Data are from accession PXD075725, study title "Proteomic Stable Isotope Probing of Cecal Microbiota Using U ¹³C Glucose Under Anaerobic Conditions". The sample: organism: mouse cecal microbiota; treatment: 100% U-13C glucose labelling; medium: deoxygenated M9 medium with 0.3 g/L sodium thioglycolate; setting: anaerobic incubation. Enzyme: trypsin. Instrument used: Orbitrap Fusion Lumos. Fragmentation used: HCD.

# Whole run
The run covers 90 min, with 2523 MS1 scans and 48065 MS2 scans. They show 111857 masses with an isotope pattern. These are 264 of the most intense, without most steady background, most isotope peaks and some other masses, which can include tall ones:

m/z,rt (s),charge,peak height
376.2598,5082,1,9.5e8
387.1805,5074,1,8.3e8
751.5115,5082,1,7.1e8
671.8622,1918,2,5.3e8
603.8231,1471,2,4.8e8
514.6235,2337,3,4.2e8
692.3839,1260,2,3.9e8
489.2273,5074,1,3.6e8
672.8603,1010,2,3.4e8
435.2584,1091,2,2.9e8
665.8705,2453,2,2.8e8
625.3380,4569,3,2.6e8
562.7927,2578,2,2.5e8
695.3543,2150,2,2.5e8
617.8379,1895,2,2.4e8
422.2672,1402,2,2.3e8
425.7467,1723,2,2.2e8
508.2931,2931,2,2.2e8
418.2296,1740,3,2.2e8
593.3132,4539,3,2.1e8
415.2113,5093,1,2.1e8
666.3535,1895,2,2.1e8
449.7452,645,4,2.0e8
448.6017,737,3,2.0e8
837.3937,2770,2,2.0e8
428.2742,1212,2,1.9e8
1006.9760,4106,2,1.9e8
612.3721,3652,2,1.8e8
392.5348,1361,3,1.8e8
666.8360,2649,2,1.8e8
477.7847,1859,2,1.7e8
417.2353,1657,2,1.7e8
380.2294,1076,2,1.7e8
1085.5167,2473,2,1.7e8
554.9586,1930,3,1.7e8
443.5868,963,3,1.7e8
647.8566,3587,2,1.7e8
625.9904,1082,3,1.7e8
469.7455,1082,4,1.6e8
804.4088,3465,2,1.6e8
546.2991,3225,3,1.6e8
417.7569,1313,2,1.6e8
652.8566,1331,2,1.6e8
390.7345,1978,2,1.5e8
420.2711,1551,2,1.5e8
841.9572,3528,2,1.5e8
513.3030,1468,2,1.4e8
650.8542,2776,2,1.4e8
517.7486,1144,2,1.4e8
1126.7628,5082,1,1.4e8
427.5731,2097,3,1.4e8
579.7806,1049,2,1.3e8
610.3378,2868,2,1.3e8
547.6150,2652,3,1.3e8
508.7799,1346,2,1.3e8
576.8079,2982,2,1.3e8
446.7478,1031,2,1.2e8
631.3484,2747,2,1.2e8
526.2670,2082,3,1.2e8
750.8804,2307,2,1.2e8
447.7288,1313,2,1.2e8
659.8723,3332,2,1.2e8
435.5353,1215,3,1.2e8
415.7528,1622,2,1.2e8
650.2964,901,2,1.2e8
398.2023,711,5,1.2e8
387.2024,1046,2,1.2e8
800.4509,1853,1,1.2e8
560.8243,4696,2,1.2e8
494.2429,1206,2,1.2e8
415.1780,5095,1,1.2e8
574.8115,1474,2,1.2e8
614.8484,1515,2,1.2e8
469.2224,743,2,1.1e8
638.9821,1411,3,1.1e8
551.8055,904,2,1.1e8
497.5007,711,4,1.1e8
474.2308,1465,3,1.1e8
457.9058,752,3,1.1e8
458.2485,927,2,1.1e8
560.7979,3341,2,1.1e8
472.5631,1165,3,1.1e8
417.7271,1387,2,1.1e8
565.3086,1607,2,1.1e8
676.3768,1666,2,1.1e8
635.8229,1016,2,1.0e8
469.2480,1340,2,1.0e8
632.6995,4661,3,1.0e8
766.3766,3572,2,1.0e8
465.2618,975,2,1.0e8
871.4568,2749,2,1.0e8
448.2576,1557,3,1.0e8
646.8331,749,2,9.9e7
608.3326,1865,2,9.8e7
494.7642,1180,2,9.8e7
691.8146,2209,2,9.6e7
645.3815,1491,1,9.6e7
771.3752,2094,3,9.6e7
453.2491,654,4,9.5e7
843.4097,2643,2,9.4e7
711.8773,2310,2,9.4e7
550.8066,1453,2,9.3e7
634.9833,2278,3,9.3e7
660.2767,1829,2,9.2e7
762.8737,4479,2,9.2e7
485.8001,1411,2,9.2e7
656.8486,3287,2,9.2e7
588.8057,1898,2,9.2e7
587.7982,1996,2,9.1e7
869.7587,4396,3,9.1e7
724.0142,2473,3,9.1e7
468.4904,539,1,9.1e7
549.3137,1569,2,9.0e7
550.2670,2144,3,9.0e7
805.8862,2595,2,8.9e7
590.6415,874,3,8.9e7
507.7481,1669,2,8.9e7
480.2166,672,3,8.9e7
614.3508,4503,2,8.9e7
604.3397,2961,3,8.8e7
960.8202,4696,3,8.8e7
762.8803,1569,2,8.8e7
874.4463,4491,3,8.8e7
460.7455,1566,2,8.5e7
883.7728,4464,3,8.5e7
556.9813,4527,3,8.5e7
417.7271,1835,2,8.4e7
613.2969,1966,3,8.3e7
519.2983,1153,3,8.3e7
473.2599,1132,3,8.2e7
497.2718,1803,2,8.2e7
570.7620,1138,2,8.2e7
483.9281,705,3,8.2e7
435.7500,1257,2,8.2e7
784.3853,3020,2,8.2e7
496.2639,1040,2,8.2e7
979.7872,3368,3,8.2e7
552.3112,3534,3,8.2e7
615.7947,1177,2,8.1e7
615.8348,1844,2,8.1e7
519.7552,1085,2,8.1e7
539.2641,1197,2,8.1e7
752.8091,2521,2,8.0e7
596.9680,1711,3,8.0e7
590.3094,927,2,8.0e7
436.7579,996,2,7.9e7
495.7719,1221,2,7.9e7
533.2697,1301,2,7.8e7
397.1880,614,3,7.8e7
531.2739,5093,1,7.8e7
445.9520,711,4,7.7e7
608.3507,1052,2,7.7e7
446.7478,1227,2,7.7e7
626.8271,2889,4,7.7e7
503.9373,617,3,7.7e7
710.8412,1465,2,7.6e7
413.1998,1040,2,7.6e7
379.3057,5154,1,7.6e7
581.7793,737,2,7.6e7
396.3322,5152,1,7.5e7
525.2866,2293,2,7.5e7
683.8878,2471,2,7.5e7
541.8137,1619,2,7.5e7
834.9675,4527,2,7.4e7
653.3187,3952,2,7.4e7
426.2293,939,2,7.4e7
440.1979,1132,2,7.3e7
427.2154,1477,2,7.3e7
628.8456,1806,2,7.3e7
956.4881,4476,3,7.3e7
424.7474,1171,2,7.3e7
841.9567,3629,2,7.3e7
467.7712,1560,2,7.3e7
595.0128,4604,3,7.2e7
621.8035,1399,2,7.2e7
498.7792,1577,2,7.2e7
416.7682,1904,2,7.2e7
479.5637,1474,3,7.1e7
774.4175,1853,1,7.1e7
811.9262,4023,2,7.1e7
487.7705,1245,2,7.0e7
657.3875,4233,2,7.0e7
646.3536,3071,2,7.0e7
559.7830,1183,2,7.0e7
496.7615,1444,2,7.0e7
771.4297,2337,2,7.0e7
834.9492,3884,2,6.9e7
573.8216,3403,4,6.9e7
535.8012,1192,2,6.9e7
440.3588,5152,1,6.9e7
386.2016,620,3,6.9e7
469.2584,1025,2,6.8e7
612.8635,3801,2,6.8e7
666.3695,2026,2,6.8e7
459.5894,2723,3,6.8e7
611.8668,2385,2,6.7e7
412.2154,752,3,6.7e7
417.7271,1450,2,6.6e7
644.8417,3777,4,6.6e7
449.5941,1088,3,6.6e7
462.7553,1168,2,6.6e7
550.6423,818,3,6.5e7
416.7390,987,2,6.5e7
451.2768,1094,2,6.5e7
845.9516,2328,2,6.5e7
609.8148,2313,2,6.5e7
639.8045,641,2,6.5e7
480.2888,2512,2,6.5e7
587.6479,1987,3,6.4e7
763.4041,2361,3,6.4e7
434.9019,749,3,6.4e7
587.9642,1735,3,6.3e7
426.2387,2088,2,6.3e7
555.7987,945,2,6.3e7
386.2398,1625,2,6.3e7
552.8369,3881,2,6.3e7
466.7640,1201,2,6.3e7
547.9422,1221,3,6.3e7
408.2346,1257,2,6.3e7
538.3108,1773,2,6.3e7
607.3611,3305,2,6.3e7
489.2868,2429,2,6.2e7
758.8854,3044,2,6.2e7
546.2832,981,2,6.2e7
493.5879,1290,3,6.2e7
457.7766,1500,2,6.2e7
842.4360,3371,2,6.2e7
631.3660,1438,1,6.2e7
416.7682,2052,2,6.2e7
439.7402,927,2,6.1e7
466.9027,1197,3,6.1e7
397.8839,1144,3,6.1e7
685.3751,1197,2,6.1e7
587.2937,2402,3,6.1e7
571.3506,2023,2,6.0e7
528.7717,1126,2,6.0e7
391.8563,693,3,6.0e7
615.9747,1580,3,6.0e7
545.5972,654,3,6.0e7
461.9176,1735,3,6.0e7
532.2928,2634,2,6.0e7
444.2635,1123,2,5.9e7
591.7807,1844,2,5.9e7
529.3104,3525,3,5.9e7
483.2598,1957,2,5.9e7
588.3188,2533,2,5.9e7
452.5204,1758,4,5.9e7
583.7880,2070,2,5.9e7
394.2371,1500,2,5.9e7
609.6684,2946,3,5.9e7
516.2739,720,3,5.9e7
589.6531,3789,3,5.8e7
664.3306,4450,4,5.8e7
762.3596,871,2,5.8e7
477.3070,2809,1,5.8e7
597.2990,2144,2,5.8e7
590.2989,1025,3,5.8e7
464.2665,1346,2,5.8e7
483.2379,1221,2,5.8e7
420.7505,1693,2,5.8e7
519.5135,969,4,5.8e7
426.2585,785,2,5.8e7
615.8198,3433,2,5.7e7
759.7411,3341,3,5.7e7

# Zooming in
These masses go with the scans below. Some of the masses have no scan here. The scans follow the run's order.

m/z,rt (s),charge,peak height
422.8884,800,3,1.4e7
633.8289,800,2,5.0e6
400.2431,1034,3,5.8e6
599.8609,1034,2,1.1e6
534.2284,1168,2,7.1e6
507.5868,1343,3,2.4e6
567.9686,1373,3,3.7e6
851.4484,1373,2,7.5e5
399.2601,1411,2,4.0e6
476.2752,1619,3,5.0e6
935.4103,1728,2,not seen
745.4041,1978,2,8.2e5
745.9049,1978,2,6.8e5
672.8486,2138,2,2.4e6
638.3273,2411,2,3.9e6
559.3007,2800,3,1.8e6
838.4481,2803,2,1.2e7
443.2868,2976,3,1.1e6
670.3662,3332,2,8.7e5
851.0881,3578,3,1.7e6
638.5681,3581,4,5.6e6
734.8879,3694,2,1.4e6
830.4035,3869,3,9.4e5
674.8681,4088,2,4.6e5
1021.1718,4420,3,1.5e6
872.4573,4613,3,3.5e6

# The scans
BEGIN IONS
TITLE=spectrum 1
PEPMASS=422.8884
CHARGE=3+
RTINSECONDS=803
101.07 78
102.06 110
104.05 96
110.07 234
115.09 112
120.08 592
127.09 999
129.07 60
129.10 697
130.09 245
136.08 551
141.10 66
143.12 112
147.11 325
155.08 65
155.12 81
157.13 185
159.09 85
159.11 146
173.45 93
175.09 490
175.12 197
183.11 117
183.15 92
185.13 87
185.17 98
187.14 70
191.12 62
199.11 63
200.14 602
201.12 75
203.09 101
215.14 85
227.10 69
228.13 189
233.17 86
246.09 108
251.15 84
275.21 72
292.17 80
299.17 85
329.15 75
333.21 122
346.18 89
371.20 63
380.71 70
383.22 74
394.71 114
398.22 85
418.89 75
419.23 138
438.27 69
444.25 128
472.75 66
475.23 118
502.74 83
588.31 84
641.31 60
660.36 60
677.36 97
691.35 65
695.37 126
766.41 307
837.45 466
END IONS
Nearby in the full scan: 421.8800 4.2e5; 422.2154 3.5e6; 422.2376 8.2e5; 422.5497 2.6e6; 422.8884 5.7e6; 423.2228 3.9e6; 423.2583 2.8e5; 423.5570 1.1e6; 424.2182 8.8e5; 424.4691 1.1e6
Proposed peptide: AMNLAAEQYKK, 99%
Labelled peaks:
ion	m/z
imm. Q	101.07
imm. E	102.06
imm. M	104.05
y1-H2O	129.10
y1-NH3	130.09
imm. Y	136.08
y1	147.11
a2	175.09
b2	203.09
y2	275.21
int(NLA)	299.17
int(AEQ)	329.15
y7++	419.23
y3	438.27
y5	695.37
y6	766.41
y7	837.45

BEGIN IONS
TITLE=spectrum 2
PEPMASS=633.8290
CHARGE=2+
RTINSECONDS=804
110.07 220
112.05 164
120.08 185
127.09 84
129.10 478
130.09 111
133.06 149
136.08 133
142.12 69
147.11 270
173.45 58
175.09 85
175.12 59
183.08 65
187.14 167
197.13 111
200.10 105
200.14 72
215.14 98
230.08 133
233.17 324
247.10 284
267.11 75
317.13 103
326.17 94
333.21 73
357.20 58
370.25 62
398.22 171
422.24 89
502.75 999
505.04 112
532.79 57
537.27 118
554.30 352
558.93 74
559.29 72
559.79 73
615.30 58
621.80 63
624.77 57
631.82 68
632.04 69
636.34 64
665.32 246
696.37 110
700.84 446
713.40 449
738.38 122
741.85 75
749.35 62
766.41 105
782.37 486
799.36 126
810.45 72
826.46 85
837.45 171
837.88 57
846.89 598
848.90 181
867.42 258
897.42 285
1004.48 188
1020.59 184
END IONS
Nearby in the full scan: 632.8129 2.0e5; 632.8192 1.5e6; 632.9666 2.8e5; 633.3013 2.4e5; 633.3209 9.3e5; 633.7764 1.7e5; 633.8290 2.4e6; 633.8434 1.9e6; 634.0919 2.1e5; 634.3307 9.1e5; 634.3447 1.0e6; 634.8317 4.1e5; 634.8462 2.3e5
Same neutral mass as scan 1, at another charge and at about the same time. Recurring here: that scan's y1, y6 and y7.
Proposed peptide: AMNLAAEQYKK, 90%
Labelled peaks:
ion	m/z
y1-H2O	129.10
y1-NH3	130.09
imm. Y	136.08
y1	147.11
a2	175.09
b3	317.13
y9++	532.79
y6	766.41
y7	837.45

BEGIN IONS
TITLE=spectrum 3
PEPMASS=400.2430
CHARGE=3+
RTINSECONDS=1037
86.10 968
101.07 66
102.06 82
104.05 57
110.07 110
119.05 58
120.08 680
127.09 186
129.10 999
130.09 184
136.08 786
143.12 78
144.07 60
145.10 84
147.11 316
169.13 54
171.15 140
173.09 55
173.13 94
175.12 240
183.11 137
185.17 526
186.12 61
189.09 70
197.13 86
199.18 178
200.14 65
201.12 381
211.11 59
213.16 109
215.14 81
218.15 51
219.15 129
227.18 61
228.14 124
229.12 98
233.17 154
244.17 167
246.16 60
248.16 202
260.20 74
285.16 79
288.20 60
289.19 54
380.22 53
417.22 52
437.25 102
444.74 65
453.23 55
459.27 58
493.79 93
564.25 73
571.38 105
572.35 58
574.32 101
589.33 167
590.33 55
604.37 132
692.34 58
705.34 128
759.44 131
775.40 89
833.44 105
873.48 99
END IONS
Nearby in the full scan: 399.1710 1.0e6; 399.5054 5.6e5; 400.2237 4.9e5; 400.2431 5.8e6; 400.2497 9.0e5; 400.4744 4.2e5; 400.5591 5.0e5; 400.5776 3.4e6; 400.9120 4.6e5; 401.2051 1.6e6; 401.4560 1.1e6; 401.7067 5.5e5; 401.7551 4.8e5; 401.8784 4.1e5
Proposed peptide: VILNGLGKDAAK, 99%
Labelled peaks:
ion	m/z
imm. L/I	86.10
y1-H2O	129.10
y1-NH3	130.09
y3++	145.10
y1	147.11
a2	185.17
y2-H2O	200.14
y2-NH3	201.12
b2	213.16
y2	218.15
int(GLG)	228.14
int(LNG)	285.16
y3	289.19
y8++	380.22
y9++	437.25
y10++	493.79
y6	589.33
y8	759.44
y9	873.48

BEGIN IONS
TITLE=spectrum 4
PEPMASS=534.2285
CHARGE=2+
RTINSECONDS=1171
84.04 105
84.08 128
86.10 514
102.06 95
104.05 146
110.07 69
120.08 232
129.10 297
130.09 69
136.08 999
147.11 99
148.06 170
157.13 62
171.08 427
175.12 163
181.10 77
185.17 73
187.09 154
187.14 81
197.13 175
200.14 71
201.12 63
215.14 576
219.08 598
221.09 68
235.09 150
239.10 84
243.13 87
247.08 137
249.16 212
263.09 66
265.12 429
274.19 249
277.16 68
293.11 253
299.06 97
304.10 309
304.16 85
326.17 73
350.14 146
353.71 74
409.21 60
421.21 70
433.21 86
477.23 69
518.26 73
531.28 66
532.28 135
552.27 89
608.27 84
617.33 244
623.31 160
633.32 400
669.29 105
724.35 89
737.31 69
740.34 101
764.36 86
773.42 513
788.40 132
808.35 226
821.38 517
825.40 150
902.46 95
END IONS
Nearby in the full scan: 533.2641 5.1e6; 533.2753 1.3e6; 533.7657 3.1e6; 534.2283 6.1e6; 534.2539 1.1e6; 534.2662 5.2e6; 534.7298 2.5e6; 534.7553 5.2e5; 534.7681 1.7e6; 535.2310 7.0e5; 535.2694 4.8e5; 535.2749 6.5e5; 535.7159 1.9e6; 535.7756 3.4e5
Proposed peptide: DMGMTVEER, 99%
Labelled peaks:
ion	m/z
imm. E-H2O	84.04
imm. E	102.06
imm. M	104.05
y1	175.12
a2	219.08
b2	247.08
b3	304.10
y2	304.16
y3	433.21
y4	532.28
y5	633.32
y6	764.36
y7	821.38
Apparently also in the isolation window: YEGVVEDVR (2+, m/z 533.26): y2 274.19, b2 293.11, b3 350.14, y4 518.26, y5 617.33, y7 773.42, y8 902.46

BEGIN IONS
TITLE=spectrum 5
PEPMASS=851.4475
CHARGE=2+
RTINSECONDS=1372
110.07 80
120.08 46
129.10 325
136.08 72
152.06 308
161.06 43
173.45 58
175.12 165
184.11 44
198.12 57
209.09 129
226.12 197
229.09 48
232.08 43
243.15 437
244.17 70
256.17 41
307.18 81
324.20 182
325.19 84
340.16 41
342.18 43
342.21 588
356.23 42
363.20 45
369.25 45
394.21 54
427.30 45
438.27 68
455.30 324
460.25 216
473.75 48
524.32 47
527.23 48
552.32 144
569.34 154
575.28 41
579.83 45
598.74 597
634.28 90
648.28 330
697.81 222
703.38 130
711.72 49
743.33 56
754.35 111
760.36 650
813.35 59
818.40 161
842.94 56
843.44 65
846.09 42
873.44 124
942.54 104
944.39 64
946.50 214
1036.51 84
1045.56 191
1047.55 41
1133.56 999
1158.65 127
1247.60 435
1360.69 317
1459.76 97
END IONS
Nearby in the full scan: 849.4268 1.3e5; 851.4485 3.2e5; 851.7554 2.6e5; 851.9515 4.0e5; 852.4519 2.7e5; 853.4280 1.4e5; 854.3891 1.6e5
Proposed peptide: NKVINPYLPGNESTR, 99%
Labelled peaks:
ion	m/z
imm. Y	136.08
y1	175.12
b2-NH3	226.12
b2	243.15
b3-H2O	324.20
b3-NH3	325.19
b3	342.21
y3	363.20
a4	427.30
b4-NH3	438.27
b4	455.30
b5-NH3	552.32
b5	569.34
y7-NH3	743.33
y7	760.36
parent-NH3++	842.94
parent-NH3++ isotope	843.44
y8	873.44
b8	942.54
y9	1036.51
y10	1133.56
y11	1247.60
y12	1360.69
y13	1459.76

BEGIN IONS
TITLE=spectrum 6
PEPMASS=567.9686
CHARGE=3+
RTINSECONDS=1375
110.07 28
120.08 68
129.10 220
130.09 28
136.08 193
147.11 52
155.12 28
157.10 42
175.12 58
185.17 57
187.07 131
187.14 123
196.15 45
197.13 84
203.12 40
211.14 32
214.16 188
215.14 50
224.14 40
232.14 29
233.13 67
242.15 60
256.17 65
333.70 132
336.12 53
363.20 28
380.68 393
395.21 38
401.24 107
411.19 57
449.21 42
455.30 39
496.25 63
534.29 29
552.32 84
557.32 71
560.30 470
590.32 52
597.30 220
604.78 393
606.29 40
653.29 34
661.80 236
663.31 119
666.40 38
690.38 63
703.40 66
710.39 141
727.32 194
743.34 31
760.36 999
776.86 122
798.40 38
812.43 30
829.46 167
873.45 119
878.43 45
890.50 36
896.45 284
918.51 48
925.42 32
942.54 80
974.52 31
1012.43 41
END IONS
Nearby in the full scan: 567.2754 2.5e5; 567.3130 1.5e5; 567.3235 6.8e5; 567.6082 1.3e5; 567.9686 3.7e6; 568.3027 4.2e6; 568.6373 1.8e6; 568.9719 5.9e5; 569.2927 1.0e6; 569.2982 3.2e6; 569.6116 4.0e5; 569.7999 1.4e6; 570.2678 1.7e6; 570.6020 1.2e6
The same neutral mass as scan 5, in a different charge state and at about the same time. Shared peaks include scan 5's b4, b8, y1, y3, y7 and y8.
Proposed peptide: NKVINPYLPGNESTR, 98%
Labelled peaks:
ion	m/z
imm. Y	136.08
y1	175.12
b6++	333.70
y3	363.20
y7++	380.68
b4	455.30
b5-NH3	552.32
y5	606.29
y6	663.31
b6	666.40
y7-NH3	743.34
y7	760.36
b7-NH3	812.43
b7	829.46
y8	873.45
b8	942.54

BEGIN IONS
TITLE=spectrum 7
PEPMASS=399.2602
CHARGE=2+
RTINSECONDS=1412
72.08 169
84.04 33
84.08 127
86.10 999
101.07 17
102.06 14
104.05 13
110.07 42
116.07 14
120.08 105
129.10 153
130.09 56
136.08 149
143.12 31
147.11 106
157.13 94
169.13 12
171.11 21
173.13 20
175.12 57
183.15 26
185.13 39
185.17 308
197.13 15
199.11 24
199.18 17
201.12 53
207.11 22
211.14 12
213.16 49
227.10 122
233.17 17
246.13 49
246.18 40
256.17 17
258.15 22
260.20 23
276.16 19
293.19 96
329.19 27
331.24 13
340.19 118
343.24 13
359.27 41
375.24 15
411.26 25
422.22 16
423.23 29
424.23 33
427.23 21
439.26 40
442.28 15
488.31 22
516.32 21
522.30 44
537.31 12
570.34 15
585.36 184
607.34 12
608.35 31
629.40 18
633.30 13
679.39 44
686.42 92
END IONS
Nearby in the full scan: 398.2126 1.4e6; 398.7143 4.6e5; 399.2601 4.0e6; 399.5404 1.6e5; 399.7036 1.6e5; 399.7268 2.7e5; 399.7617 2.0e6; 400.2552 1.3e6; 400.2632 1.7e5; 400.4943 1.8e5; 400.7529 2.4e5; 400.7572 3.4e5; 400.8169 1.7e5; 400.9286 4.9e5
Proposed peptide: unknown

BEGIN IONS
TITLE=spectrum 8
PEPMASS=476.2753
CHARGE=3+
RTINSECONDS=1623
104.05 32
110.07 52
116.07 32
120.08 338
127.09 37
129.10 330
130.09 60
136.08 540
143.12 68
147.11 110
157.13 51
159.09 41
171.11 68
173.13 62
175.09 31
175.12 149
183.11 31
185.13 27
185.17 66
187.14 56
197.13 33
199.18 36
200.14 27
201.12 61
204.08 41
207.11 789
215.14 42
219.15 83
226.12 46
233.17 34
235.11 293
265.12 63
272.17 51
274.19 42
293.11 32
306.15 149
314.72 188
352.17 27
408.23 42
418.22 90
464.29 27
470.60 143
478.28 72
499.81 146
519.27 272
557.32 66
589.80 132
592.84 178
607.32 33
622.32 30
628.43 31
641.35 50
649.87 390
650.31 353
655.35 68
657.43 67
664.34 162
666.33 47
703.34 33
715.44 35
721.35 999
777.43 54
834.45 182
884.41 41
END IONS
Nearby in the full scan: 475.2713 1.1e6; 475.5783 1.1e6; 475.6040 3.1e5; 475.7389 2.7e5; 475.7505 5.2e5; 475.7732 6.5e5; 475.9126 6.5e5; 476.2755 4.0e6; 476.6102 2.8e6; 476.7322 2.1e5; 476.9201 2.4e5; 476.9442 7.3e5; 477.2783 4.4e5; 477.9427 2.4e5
Proposed peptide: KNADALADALIRR, 99%
Labelled peaks:
ion	m/z
y1	175.12
b2-NH3	226.12
y5++	314.72
y8++	464.29
parent-NH3+++	470.60
y9++	499.81
y10++	557.32
y11++	592.84
y5	628.43
y12-NH3++	641.35
y12++	649.87

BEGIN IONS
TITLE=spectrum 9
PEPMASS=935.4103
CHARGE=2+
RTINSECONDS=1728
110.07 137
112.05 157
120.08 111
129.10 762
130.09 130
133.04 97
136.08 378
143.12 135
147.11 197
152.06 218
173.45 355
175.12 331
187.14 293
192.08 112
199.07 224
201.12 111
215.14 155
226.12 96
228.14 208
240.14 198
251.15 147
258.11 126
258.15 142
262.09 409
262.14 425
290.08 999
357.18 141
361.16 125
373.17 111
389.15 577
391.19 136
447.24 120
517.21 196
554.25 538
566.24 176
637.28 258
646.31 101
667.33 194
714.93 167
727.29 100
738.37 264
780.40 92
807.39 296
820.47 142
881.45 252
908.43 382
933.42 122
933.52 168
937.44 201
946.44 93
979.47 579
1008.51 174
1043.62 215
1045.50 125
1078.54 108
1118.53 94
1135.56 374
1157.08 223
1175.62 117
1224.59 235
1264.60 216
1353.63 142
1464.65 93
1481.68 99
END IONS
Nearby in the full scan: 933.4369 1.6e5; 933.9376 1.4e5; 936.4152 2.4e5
Proposed peptide: C(+57.02)EVQESEGNVAIYEKD, 99%
Labelled peaks:
ion	m/z
a1	133.04
imm. Y	136.08
a2	262.09
y2	262.14
b2	290.08
int(EVQ)	357.18
a3	361.16
y3-H2O	373.17
b3	389.15
y3	391.19
b4	517.21
y4	554.25
y5	667.33
y6	738.37
y9	1008.51
y11	1224.59
y12	1353.63
y13-NH3	1464.65
y13	1481.68

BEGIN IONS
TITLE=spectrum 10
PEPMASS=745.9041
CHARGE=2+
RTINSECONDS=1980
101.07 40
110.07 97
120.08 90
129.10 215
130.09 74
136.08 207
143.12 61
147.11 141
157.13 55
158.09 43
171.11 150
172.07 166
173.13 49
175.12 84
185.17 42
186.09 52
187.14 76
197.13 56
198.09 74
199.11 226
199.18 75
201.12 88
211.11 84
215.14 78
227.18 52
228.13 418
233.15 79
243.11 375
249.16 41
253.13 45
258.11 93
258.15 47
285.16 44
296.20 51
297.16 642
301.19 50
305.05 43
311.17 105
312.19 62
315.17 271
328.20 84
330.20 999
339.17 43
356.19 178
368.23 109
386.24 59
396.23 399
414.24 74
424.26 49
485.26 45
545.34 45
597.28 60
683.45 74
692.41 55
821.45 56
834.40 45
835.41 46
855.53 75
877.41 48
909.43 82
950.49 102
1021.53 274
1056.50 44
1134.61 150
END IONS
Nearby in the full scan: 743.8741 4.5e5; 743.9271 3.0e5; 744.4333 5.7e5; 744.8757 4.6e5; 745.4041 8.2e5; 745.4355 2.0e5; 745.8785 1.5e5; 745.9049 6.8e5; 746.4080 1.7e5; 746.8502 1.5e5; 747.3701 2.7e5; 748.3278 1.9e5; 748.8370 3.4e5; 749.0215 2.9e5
Proposed peptide: GNALIAEEFGKNVK isolated at M+1, 99%
Labelled peaks:
ion	m/z
imm. F	120.08
y1-H2O	129.10
y1-NH3	130.09
y1	147.11
b2	172.07
b3	243.11
a4	328.20
b4-NH3	339.17
b4	356.19
y5	545.34
y6	692.41
y7	821.45
y8	950.49
y9	1021.53
y10	1134.61

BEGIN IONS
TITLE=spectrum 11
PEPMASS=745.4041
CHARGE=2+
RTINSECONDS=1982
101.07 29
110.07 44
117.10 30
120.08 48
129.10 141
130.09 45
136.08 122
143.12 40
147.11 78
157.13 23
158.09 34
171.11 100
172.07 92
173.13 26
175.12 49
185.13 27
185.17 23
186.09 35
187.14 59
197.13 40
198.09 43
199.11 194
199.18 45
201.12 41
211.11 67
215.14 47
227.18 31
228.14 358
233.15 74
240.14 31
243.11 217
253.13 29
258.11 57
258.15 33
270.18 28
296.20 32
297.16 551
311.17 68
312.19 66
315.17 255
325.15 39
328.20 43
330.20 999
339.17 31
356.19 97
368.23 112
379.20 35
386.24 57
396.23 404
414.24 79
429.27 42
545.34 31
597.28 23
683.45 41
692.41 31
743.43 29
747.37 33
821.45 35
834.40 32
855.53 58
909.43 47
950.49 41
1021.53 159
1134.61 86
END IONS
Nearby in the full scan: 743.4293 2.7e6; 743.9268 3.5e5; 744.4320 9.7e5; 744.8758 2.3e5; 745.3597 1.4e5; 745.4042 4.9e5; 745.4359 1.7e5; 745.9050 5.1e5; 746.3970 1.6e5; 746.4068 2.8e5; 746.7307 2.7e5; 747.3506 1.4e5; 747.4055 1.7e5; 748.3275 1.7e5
Proposed peptide: GNALIAEEFGKNVK, 99%
Labelled peaks:
ion	m/z
imm. F	120.08
y1-H2O	129.10
y1-NH3	130.09
y1	147.11
b2	172.07
b3	243.11
a4	328.20
b4-NH3	339.17
b4	356.19
y5	545.34
y6	692.41
y7	821.45
y8	950.49
y9	1021.53
y10	1134.61

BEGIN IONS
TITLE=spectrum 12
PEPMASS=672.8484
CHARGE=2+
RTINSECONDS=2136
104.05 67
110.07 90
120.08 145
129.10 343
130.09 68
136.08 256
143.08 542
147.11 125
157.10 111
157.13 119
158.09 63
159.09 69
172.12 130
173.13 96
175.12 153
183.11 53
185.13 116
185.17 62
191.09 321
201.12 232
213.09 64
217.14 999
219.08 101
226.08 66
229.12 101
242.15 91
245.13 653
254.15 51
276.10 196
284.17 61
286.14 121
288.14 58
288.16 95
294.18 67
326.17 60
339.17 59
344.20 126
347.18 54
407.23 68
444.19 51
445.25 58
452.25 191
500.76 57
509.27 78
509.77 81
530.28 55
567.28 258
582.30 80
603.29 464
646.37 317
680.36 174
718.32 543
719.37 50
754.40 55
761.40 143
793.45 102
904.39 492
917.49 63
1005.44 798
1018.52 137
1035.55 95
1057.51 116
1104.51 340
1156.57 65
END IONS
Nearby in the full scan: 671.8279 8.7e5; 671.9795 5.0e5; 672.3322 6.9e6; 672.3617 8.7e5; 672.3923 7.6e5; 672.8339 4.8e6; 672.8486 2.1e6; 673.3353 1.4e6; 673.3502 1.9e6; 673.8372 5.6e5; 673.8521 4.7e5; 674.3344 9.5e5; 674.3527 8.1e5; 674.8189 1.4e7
Proposed peptide: IAENGVDPVFGAR, 80%
Labelled peaks:
ion	m/z
imm. F	120.08
a2	157.13
y1-NH3	158.09
y1	175.12
b2	185.13
b6-NH3	567.28
y6	646.37
y7	761.40
y9	917.49

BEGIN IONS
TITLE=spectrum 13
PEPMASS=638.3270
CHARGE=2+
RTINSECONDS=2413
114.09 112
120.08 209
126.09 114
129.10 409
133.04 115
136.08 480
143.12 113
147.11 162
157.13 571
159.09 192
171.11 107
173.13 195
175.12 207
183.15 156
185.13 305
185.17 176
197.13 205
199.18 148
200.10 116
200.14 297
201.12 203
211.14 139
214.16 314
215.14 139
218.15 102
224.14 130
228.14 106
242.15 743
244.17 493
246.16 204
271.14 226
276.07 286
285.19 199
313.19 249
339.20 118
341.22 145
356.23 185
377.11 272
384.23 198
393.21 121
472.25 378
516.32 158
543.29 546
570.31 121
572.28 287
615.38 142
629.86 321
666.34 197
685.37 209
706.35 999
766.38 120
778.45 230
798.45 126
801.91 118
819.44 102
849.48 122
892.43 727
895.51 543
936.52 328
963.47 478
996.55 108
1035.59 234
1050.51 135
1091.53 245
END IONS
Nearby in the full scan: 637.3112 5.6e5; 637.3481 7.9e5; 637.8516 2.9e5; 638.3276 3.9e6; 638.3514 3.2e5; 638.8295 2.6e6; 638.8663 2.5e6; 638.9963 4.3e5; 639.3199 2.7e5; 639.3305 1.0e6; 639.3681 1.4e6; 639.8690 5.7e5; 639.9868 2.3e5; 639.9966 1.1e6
Proposed peptide: ALGAAWYAPEAR, 99%
Labelled peaks:
ion	m/z
imm. Y	136.08
int(LG-CO)	143.12
a2	157.13
imm. W	159.09
int(LG)	171.11
y1	175.12
b2	185.13
int(GAA)	200.10
a3	214.16
b3-H2O	224.14
b3	242.15
y2	246.16
a4	285.19
b4	313.19
a5	356.23
b5	384.23
y4	472.25
y5	543.29
b6	570.31
y6	706.35
y7	892.43
y8	963.47
y10	1091.53

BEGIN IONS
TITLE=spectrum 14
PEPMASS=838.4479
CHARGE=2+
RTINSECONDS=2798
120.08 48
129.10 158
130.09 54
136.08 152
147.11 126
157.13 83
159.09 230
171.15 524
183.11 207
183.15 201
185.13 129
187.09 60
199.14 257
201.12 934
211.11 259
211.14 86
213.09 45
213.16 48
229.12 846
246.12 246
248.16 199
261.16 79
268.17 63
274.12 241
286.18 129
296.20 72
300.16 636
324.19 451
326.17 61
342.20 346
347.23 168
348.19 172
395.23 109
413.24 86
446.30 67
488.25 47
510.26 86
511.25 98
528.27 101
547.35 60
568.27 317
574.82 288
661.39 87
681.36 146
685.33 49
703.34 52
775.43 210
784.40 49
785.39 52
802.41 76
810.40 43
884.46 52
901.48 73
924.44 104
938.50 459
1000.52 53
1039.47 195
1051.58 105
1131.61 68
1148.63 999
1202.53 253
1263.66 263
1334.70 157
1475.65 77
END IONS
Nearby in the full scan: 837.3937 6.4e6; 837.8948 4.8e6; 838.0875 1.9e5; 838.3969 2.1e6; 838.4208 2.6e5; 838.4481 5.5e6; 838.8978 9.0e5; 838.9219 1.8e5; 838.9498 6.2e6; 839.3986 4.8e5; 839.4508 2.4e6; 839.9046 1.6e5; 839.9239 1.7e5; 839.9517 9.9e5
Proposed peptide: EVLADPIYNNTVVTK, 99%
Labelled peaks:
ion	m/z
y1-H2O	129.10
y1-NH3	130.09
imm. Y	136.08
y1	147.11
int(LA-CO)	157.13
int(PI-CO)	183.15
int(LA)	185.13
a2	201.12
b2-H2O	211.11
int(PI)	211.14
int(DP)	213.09
int(VL)	213.16
b2	229.12
y2	248.16
int(LAD)	300.16
b3-H2O	324.19
int(DPI)	326.17
b3	342.20
y3	347.23
b4-H2O	395.23
b4	413.24
y4	446.30
int(PIYN)	488.25
b5-H2O	510.26
b5	528.27
y5	547.35
y10++	574.82
y6	661.39
int(PIYNNT)	703.34
y7	775.43
b8	901.48
y8	938.50
y9	1051.58
y10-NH3	1131.61
y10	1148.63
y11	1263.66
y12	1334.70
Apparently also in the isolation window: VVSWYDNEIGYSNK (2+, m/z 837.39): b2 199.14, y2 261.16, b3 286.18, y3 348.19, y4 511.25, y5 568.27, y6 681.36, y7 810.40, y8 924.44, y9 1039.47, y10 1202.53, y12 1475.65

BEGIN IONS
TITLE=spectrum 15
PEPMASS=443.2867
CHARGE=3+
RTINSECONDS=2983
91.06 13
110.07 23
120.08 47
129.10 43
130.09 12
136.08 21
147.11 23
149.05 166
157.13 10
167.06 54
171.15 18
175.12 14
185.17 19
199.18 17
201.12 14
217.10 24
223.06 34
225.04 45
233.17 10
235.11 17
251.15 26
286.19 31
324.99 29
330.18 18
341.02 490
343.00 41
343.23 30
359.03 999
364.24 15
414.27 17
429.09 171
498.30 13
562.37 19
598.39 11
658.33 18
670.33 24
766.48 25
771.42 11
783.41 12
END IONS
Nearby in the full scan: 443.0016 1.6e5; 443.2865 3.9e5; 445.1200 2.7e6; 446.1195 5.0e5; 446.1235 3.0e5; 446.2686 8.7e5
Proposed peptide: VVLHLPAALAPVK, 90%
Labelled peaks:
ion	m/z
imm. H	110.07
y1-H2O	129.10
y1-NH3	130.09
y1	147.11
a2	171.15
y3	343.23
y4	414.27
b5	562.37
y6	598.39
y8	766.48

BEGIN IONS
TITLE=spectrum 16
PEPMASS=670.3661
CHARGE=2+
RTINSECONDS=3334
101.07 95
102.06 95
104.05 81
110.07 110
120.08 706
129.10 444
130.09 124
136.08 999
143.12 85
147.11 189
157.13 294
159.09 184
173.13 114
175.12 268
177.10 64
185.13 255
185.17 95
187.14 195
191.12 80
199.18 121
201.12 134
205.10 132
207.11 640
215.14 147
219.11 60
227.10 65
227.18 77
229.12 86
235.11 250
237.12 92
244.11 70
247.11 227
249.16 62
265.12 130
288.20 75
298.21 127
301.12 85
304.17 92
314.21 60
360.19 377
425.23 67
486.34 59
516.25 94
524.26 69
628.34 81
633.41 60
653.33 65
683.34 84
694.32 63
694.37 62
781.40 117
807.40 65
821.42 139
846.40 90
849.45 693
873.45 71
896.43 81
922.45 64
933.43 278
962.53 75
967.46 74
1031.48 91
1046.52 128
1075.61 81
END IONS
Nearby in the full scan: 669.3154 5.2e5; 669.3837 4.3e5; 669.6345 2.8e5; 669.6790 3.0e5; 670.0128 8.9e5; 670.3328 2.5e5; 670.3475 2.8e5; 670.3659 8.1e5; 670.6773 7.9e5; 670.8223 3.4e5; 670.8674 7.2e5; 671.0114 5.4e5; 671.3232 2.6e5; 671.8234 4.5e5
Proposed peptide: YTLLPESYVVR, 85%
Labelled peaks:
ion	m/z
imm. E	102.06
imm. Y	136.08
y1	175.12
a2	237.12
b2-H2O	247.11
b2	265.12
b3-H2O	360.19
y7++	425.23
y7	849.45
y8	962.53
b8	967.46
y9	1075.61

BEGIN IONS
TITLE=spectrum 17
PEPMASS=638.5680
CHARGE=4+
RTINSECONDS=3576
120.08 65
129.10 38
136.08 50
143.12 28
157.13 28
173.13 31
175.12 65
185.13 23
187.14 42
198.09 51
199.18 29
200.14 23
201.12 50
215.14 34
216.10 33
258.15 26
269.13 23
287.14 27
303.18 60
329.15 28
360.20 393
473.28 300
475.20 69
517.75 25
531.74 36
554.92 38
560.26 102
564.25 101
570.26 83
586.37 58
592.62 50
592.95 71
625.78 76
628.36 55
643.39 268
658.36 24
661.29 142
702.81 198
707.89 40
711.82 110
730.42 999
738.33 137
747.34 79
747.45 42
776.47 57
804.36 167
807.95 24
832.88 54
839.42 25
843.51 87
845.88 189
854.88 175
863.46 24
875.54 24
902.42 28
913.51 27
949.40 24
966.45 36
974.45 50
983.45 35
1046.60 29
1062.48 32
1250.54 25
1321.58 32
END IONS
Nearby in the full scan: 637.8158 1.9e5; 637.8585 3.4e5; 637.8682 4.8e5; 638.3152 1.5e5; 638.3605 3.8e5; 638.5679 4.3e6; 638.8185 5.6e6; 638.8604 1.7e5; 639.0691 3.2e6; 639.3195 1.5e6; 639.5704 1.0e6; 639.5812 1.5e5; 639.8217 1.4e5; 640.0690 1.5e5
Proposed peptide: IATHC(+57.02)HNDLGMATANTISGILGGAR, 99%
Labelled peaks:
ion	m/z
a2	157.13
int(IS-CO)	173.13
y1	175.12
b2	185.13
int(TI-CO)	187.14
int(NT-H2O)	198.09
int(IS)	201.12
int(TI)	215.14
int(NT)	216.10
int(ISG)	258.15
int(TAN-H2O)	269.13
int(TAN)	287.14
y3	303.18
y4	360.20
y5	473.28
b8++	475.20
b9++	531.74
b10++	560.26
b16+++	570.26
y6	586.37
b11++	625.78
y7	643.39
b12++	661.29
b13-H2O++	702.81
b13++	711.82
y8	730.42
b14-H2O++	738.33
b14++	747.34
b15++	804.36
y9	843.51
b16-H2O++	845.88
b16++	854.88
b17-H2O++	902.42
b8	949.40
b19-H2O++	974.45
b19++	983.45
b9	1062.48
b11	1250.54
b12	1321.58

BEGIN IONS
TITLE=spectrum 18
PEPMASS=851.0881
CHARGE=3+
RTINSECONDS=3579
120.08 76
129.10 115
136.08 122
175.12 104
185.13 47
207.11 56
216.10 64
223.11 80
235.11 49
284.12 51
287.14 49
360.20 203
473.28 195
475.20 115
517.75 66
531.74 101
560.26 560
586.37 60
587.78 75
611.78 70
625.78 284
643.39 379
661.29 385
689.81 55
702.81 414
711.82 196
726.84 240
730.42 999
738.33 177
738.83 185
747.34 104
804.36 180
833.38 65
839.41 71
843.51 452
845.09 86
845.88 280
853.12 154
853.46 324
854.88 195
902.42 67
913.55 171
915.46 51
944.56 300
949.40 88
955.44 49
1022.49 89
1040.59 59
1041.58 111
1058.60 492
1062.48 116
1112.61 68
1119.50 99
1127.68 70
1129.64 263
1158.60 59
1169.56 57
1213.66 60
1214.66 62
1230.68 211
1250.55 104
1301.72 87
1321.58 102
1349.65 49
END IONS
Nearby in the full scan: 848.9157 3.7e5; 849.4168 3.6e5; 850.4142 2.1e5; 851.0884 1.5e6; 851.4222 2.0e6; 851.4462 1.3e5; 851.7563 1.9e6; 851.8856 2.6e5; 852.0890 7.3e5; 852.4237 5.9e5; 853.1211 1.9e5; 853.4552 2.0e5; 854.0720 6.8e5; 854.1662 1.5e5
Same neutral mass as scan 17, in a different charge state and at about the same time. Shared peaks include scan 17's b16++, y1, y4, y5, y6, y7, y8 and y9.
Proposed peptide: IATHC(+57.02)HNDLGMATANTISGILGGAR, 99%
Labelled peaks:
ion	m/z
y1	175.12
b2	185.13
int(NT)	216.10
int(TAN)	287.14
y4	360.20
y5	473.28
b8++	475.20
b9++	531.74
b10++	560.26
y6	586.37
b11++	625.78
y7	643.39
b12++	661.29
b13-H2O++	702.81
b13++	711.82
y8	730.42
b14-H2O++	738.33
b14-H2O++ isotope	738.83
b14++	747.34
b15++	804.36
y9	843.51
parent-H2O+++	845.09
b16-H2O++	845.88
b16++	854.88
b17-H2O++	902.42
y10	944.56
b8	949.40
y11-H2O	1040.59
y11-NH3	1041.58
y11	1058.60
b9	1062.48
y12-NH3	1112.61
b10	1119.50
y12	1129.64
y13-NH3	1213.66
y13-NH3 isotope	1214.66
y13	1230.68
b11	1250.55
y14	1301.72
b12	1321.58

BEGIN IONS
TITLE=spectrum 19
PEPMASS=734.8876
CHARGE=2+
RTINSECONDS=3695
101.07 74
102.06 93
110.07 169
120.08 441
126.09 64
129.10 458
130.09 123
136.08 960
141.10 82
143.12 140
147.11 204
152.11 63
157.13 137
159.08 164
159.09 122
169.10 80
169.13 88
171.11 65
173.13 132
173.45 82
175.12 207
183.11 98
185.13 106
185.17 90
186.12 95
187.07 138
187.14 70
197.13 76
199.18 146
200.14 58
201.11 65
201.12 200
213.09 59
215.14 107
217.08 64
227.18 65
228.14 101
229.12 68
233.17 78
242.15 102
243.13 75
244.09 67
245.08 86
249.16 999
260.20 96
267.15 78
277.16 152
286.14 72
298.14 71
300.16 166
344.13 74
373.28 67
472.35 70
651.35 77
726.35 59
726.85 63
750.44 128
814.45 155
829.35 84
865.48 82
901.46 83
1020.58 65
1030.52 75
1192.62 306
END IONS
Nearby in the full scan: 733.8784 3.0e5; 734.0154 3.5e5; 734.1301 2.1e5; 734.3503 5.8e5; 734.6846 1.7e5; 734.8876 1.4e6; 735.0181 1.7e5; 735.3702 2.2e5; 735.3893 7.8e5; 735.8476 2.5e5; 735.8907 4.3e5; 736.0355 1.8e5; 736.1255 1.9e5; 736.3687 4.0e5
Proposed peptide: YIGDGNVYDVLIK, 99%
Labelled peaks:
ion	m/z
y1-H2O	129.10
y1-NH3	130.09
imm. Y	136.08
y1	147.11
a2	249.16
y2	260.20
b2	277.16
int(IGD)	286.14
y3	373.28
y4	472.35
y6	750.44
y9	1020.58
y11	1192.62

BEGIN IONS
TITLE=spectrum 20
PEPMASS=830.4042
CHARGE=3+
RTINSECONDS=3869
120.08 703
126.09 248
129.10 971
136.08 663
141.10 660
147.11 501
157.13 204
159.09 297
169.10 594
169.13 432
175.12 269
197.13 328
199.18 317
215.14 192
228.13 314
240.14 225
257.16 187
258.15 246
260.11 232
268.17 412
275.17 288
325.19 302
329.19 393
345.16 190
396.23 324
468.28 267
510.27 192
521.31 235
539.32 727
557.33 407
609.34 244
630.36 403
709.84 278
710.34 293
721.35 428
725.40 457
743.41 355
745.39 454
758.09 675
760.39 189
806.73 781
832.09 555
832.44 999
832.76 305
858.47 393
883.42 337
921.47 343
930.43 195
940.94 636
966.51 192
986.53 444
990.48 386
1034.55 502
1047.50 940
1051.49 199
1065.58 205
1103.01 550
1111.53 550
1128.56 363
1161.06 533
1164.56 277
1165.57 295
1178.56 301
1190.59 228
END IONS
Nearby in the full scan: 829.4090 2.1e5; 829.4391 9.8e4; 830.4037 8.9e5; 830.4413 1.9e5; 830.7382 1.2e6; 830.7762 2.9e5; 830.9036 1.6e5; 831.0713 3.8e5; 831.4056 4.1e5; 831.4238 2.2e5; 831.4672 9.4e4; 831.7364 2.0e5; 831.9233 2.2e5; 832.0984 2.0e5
Proposed peptide: APVQNVDMDEFEKQIDQNLQK, 99%
Labelled peaks:
ion	m/z
imm. F	120.08
y1-H2O	129.10
a2	141.10
y1	147.11
b2	169.10
int(PV-CO)	169.13
int(PV)	197.13
int(VQ)	228.13
y2-H2O	257.16
y2-NH3	258.15
b3	268.17
y2	275.17
int(PVQ)	325.19
b4	396.23
b5	510.27
b6	609.34
y5	630.36
y6	745.39
y12++	760.39
y20+++	806.73
y7	858.47
y14++	883.42
b16++	930.43
y15++	940.94
y8	986.53
y16++	990.48
y17++	1047.50
b18++	1051.49
y18-NH3++	1103.01
y18++	1111.53
y19++	1161.06

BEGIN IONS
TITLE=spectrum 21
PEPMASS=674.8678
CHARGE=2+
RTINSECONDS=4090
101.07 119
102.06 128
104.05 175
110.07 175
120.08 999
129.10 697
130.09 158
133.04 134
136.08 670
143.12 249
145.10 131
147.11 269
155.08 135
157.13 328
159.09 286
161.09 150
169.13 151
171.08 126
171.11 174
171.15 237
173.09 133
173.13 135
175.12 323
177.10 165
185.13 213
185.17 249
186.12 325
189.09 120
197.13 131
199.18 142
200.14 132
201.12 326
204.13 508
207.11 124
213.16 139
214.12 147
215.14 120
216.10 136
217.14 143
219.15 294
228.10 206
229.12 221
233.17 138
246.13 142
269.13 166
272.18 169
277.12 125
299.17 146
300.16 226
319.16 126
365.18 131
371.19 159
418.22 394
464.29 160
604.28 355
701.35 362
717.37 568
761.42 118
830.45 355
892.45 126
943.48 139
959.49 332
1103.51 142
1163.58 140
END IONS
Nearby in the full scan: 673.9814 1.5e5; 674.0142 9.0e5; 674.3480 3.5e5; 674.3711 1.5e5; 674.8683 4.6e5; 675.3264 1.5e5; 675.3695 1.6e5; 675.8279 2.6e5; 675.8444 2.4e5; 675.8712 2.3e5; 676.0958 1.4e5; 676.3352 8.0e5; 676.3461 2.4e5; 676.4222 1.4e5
Proposed peptide: IANMNDLLFIGK, 70%
Labelled peaks:
ion	m/z
imm. M	104.05
imm. F	120.08
y1-H2O	129.10
y1-NH3	130.09
y1	147.11
a2	157.13
b2	185.13
y2-H2O	186.12
y2	204.13
b3	299.17
y4	464.29

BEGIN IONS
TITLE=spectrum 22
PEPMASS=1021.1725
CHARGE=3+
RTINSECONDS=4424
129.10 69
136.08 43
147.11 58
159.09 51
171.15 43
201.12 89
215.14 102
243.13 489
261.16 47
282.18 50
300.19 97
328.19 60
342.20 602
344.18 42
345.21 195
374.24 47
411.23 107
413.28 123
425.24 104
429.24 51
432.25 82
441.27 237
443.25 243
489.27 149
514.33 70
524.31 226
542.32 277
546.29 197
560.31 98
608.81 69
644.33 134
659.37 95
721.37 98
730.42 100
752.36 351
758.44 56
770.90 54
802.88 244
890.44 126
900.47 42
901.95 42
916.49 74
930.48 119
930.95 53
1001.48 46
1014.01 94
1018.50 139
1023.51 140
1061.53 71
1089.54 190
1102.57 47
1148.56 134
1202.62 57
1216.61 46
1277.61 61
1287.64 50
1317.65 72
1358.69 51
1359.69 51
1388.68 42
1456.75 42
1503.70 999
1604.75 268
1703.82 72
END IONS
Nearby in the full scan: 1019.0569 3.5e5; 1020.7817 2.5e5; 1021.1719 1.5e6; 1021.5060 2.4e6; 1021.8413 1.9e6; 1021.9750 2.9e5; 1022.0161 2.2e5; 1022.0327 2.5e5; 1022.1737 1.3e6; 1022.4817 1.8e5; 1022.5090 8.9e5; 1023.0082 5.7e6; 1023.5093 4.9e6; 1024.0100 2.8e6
Proposed peptide: RPYLSIGEWNAATVDADLAQC(+57.02)GLAGSPTK, 99%
Labelled peaks:
ion	m/z
y1-H2O	129.10
imm. Y	136.08
y1	147.11
imm. W	159.09
int(LS)	201.12
y3-NH3	328.19
y3	345.21
y4	432.25
y5	489.27
y6	560.31
b10++	608.81
b11++	644.33
b13-H2O++	721.37
y15++	752.36
b14-H2O++	770.90
y9	890.44
b8	916.49
y10-NH3	1001.48
b19-NH3++	1014.01
y10	1018.50
y11	1089.54
b9	1102.57
y12	1202.62
b10	1216.61
b11	1287.64
y13	1317.65
b12	1358.69
b12 isotope	1359.69
y14	1388.68
y15	1503.70
y17	1703.82

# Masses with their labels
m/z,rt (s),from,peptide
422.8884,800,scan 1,AMNLAAEQYKK
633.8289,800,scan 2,AMNLAAEQYKK
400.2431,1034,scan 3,VILNGLGKDAAK
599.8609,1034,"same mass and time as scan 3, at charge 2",VILNGLGKDAAK
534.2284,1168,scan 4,DMGMTVEER
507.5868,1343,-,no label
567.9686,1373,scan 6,NKVINPYLPGNESTR
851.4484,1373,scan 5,NKVINPYLPGNESTR
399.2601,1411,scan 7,no label
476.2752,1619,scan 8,KNADALADALIRR
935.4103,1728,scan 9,C(+57.02)EVQESEGNVAIYEKD
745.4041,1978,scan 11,GNALIAEEFGKNVK
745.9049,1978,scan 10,GNALIAEEFGKNVK isolated at M+1
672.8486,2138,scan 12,IAENGVDPVFGAR (uncertain)
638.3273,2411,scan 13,ALGAAWYAPEAR
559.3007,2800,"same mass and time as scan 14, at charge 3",EVLADPIYNNTVVTK
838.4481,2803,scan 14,EVLADPIYNNTVVTK
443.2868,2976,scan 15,VVLHLPAALAPVK
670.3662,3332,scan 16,YTLLPESYVVR
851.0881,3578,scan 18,IATHC(+57.02)HNDLGMATANTISGILGGAR
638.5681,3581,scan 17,IATHC(+57.02)HNDLGMATANTISGILGGAR
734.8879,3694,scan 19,YIGDGNVYDVLIK
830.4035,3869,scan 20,APVQNVDMDEFEKQIDQNLQK
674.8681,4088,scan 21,IANMNDLLFIGK (uncertain)
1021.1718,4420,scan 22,RPYLSIGEWNAATVDADLAQC(+57.02)GLAGSPTK
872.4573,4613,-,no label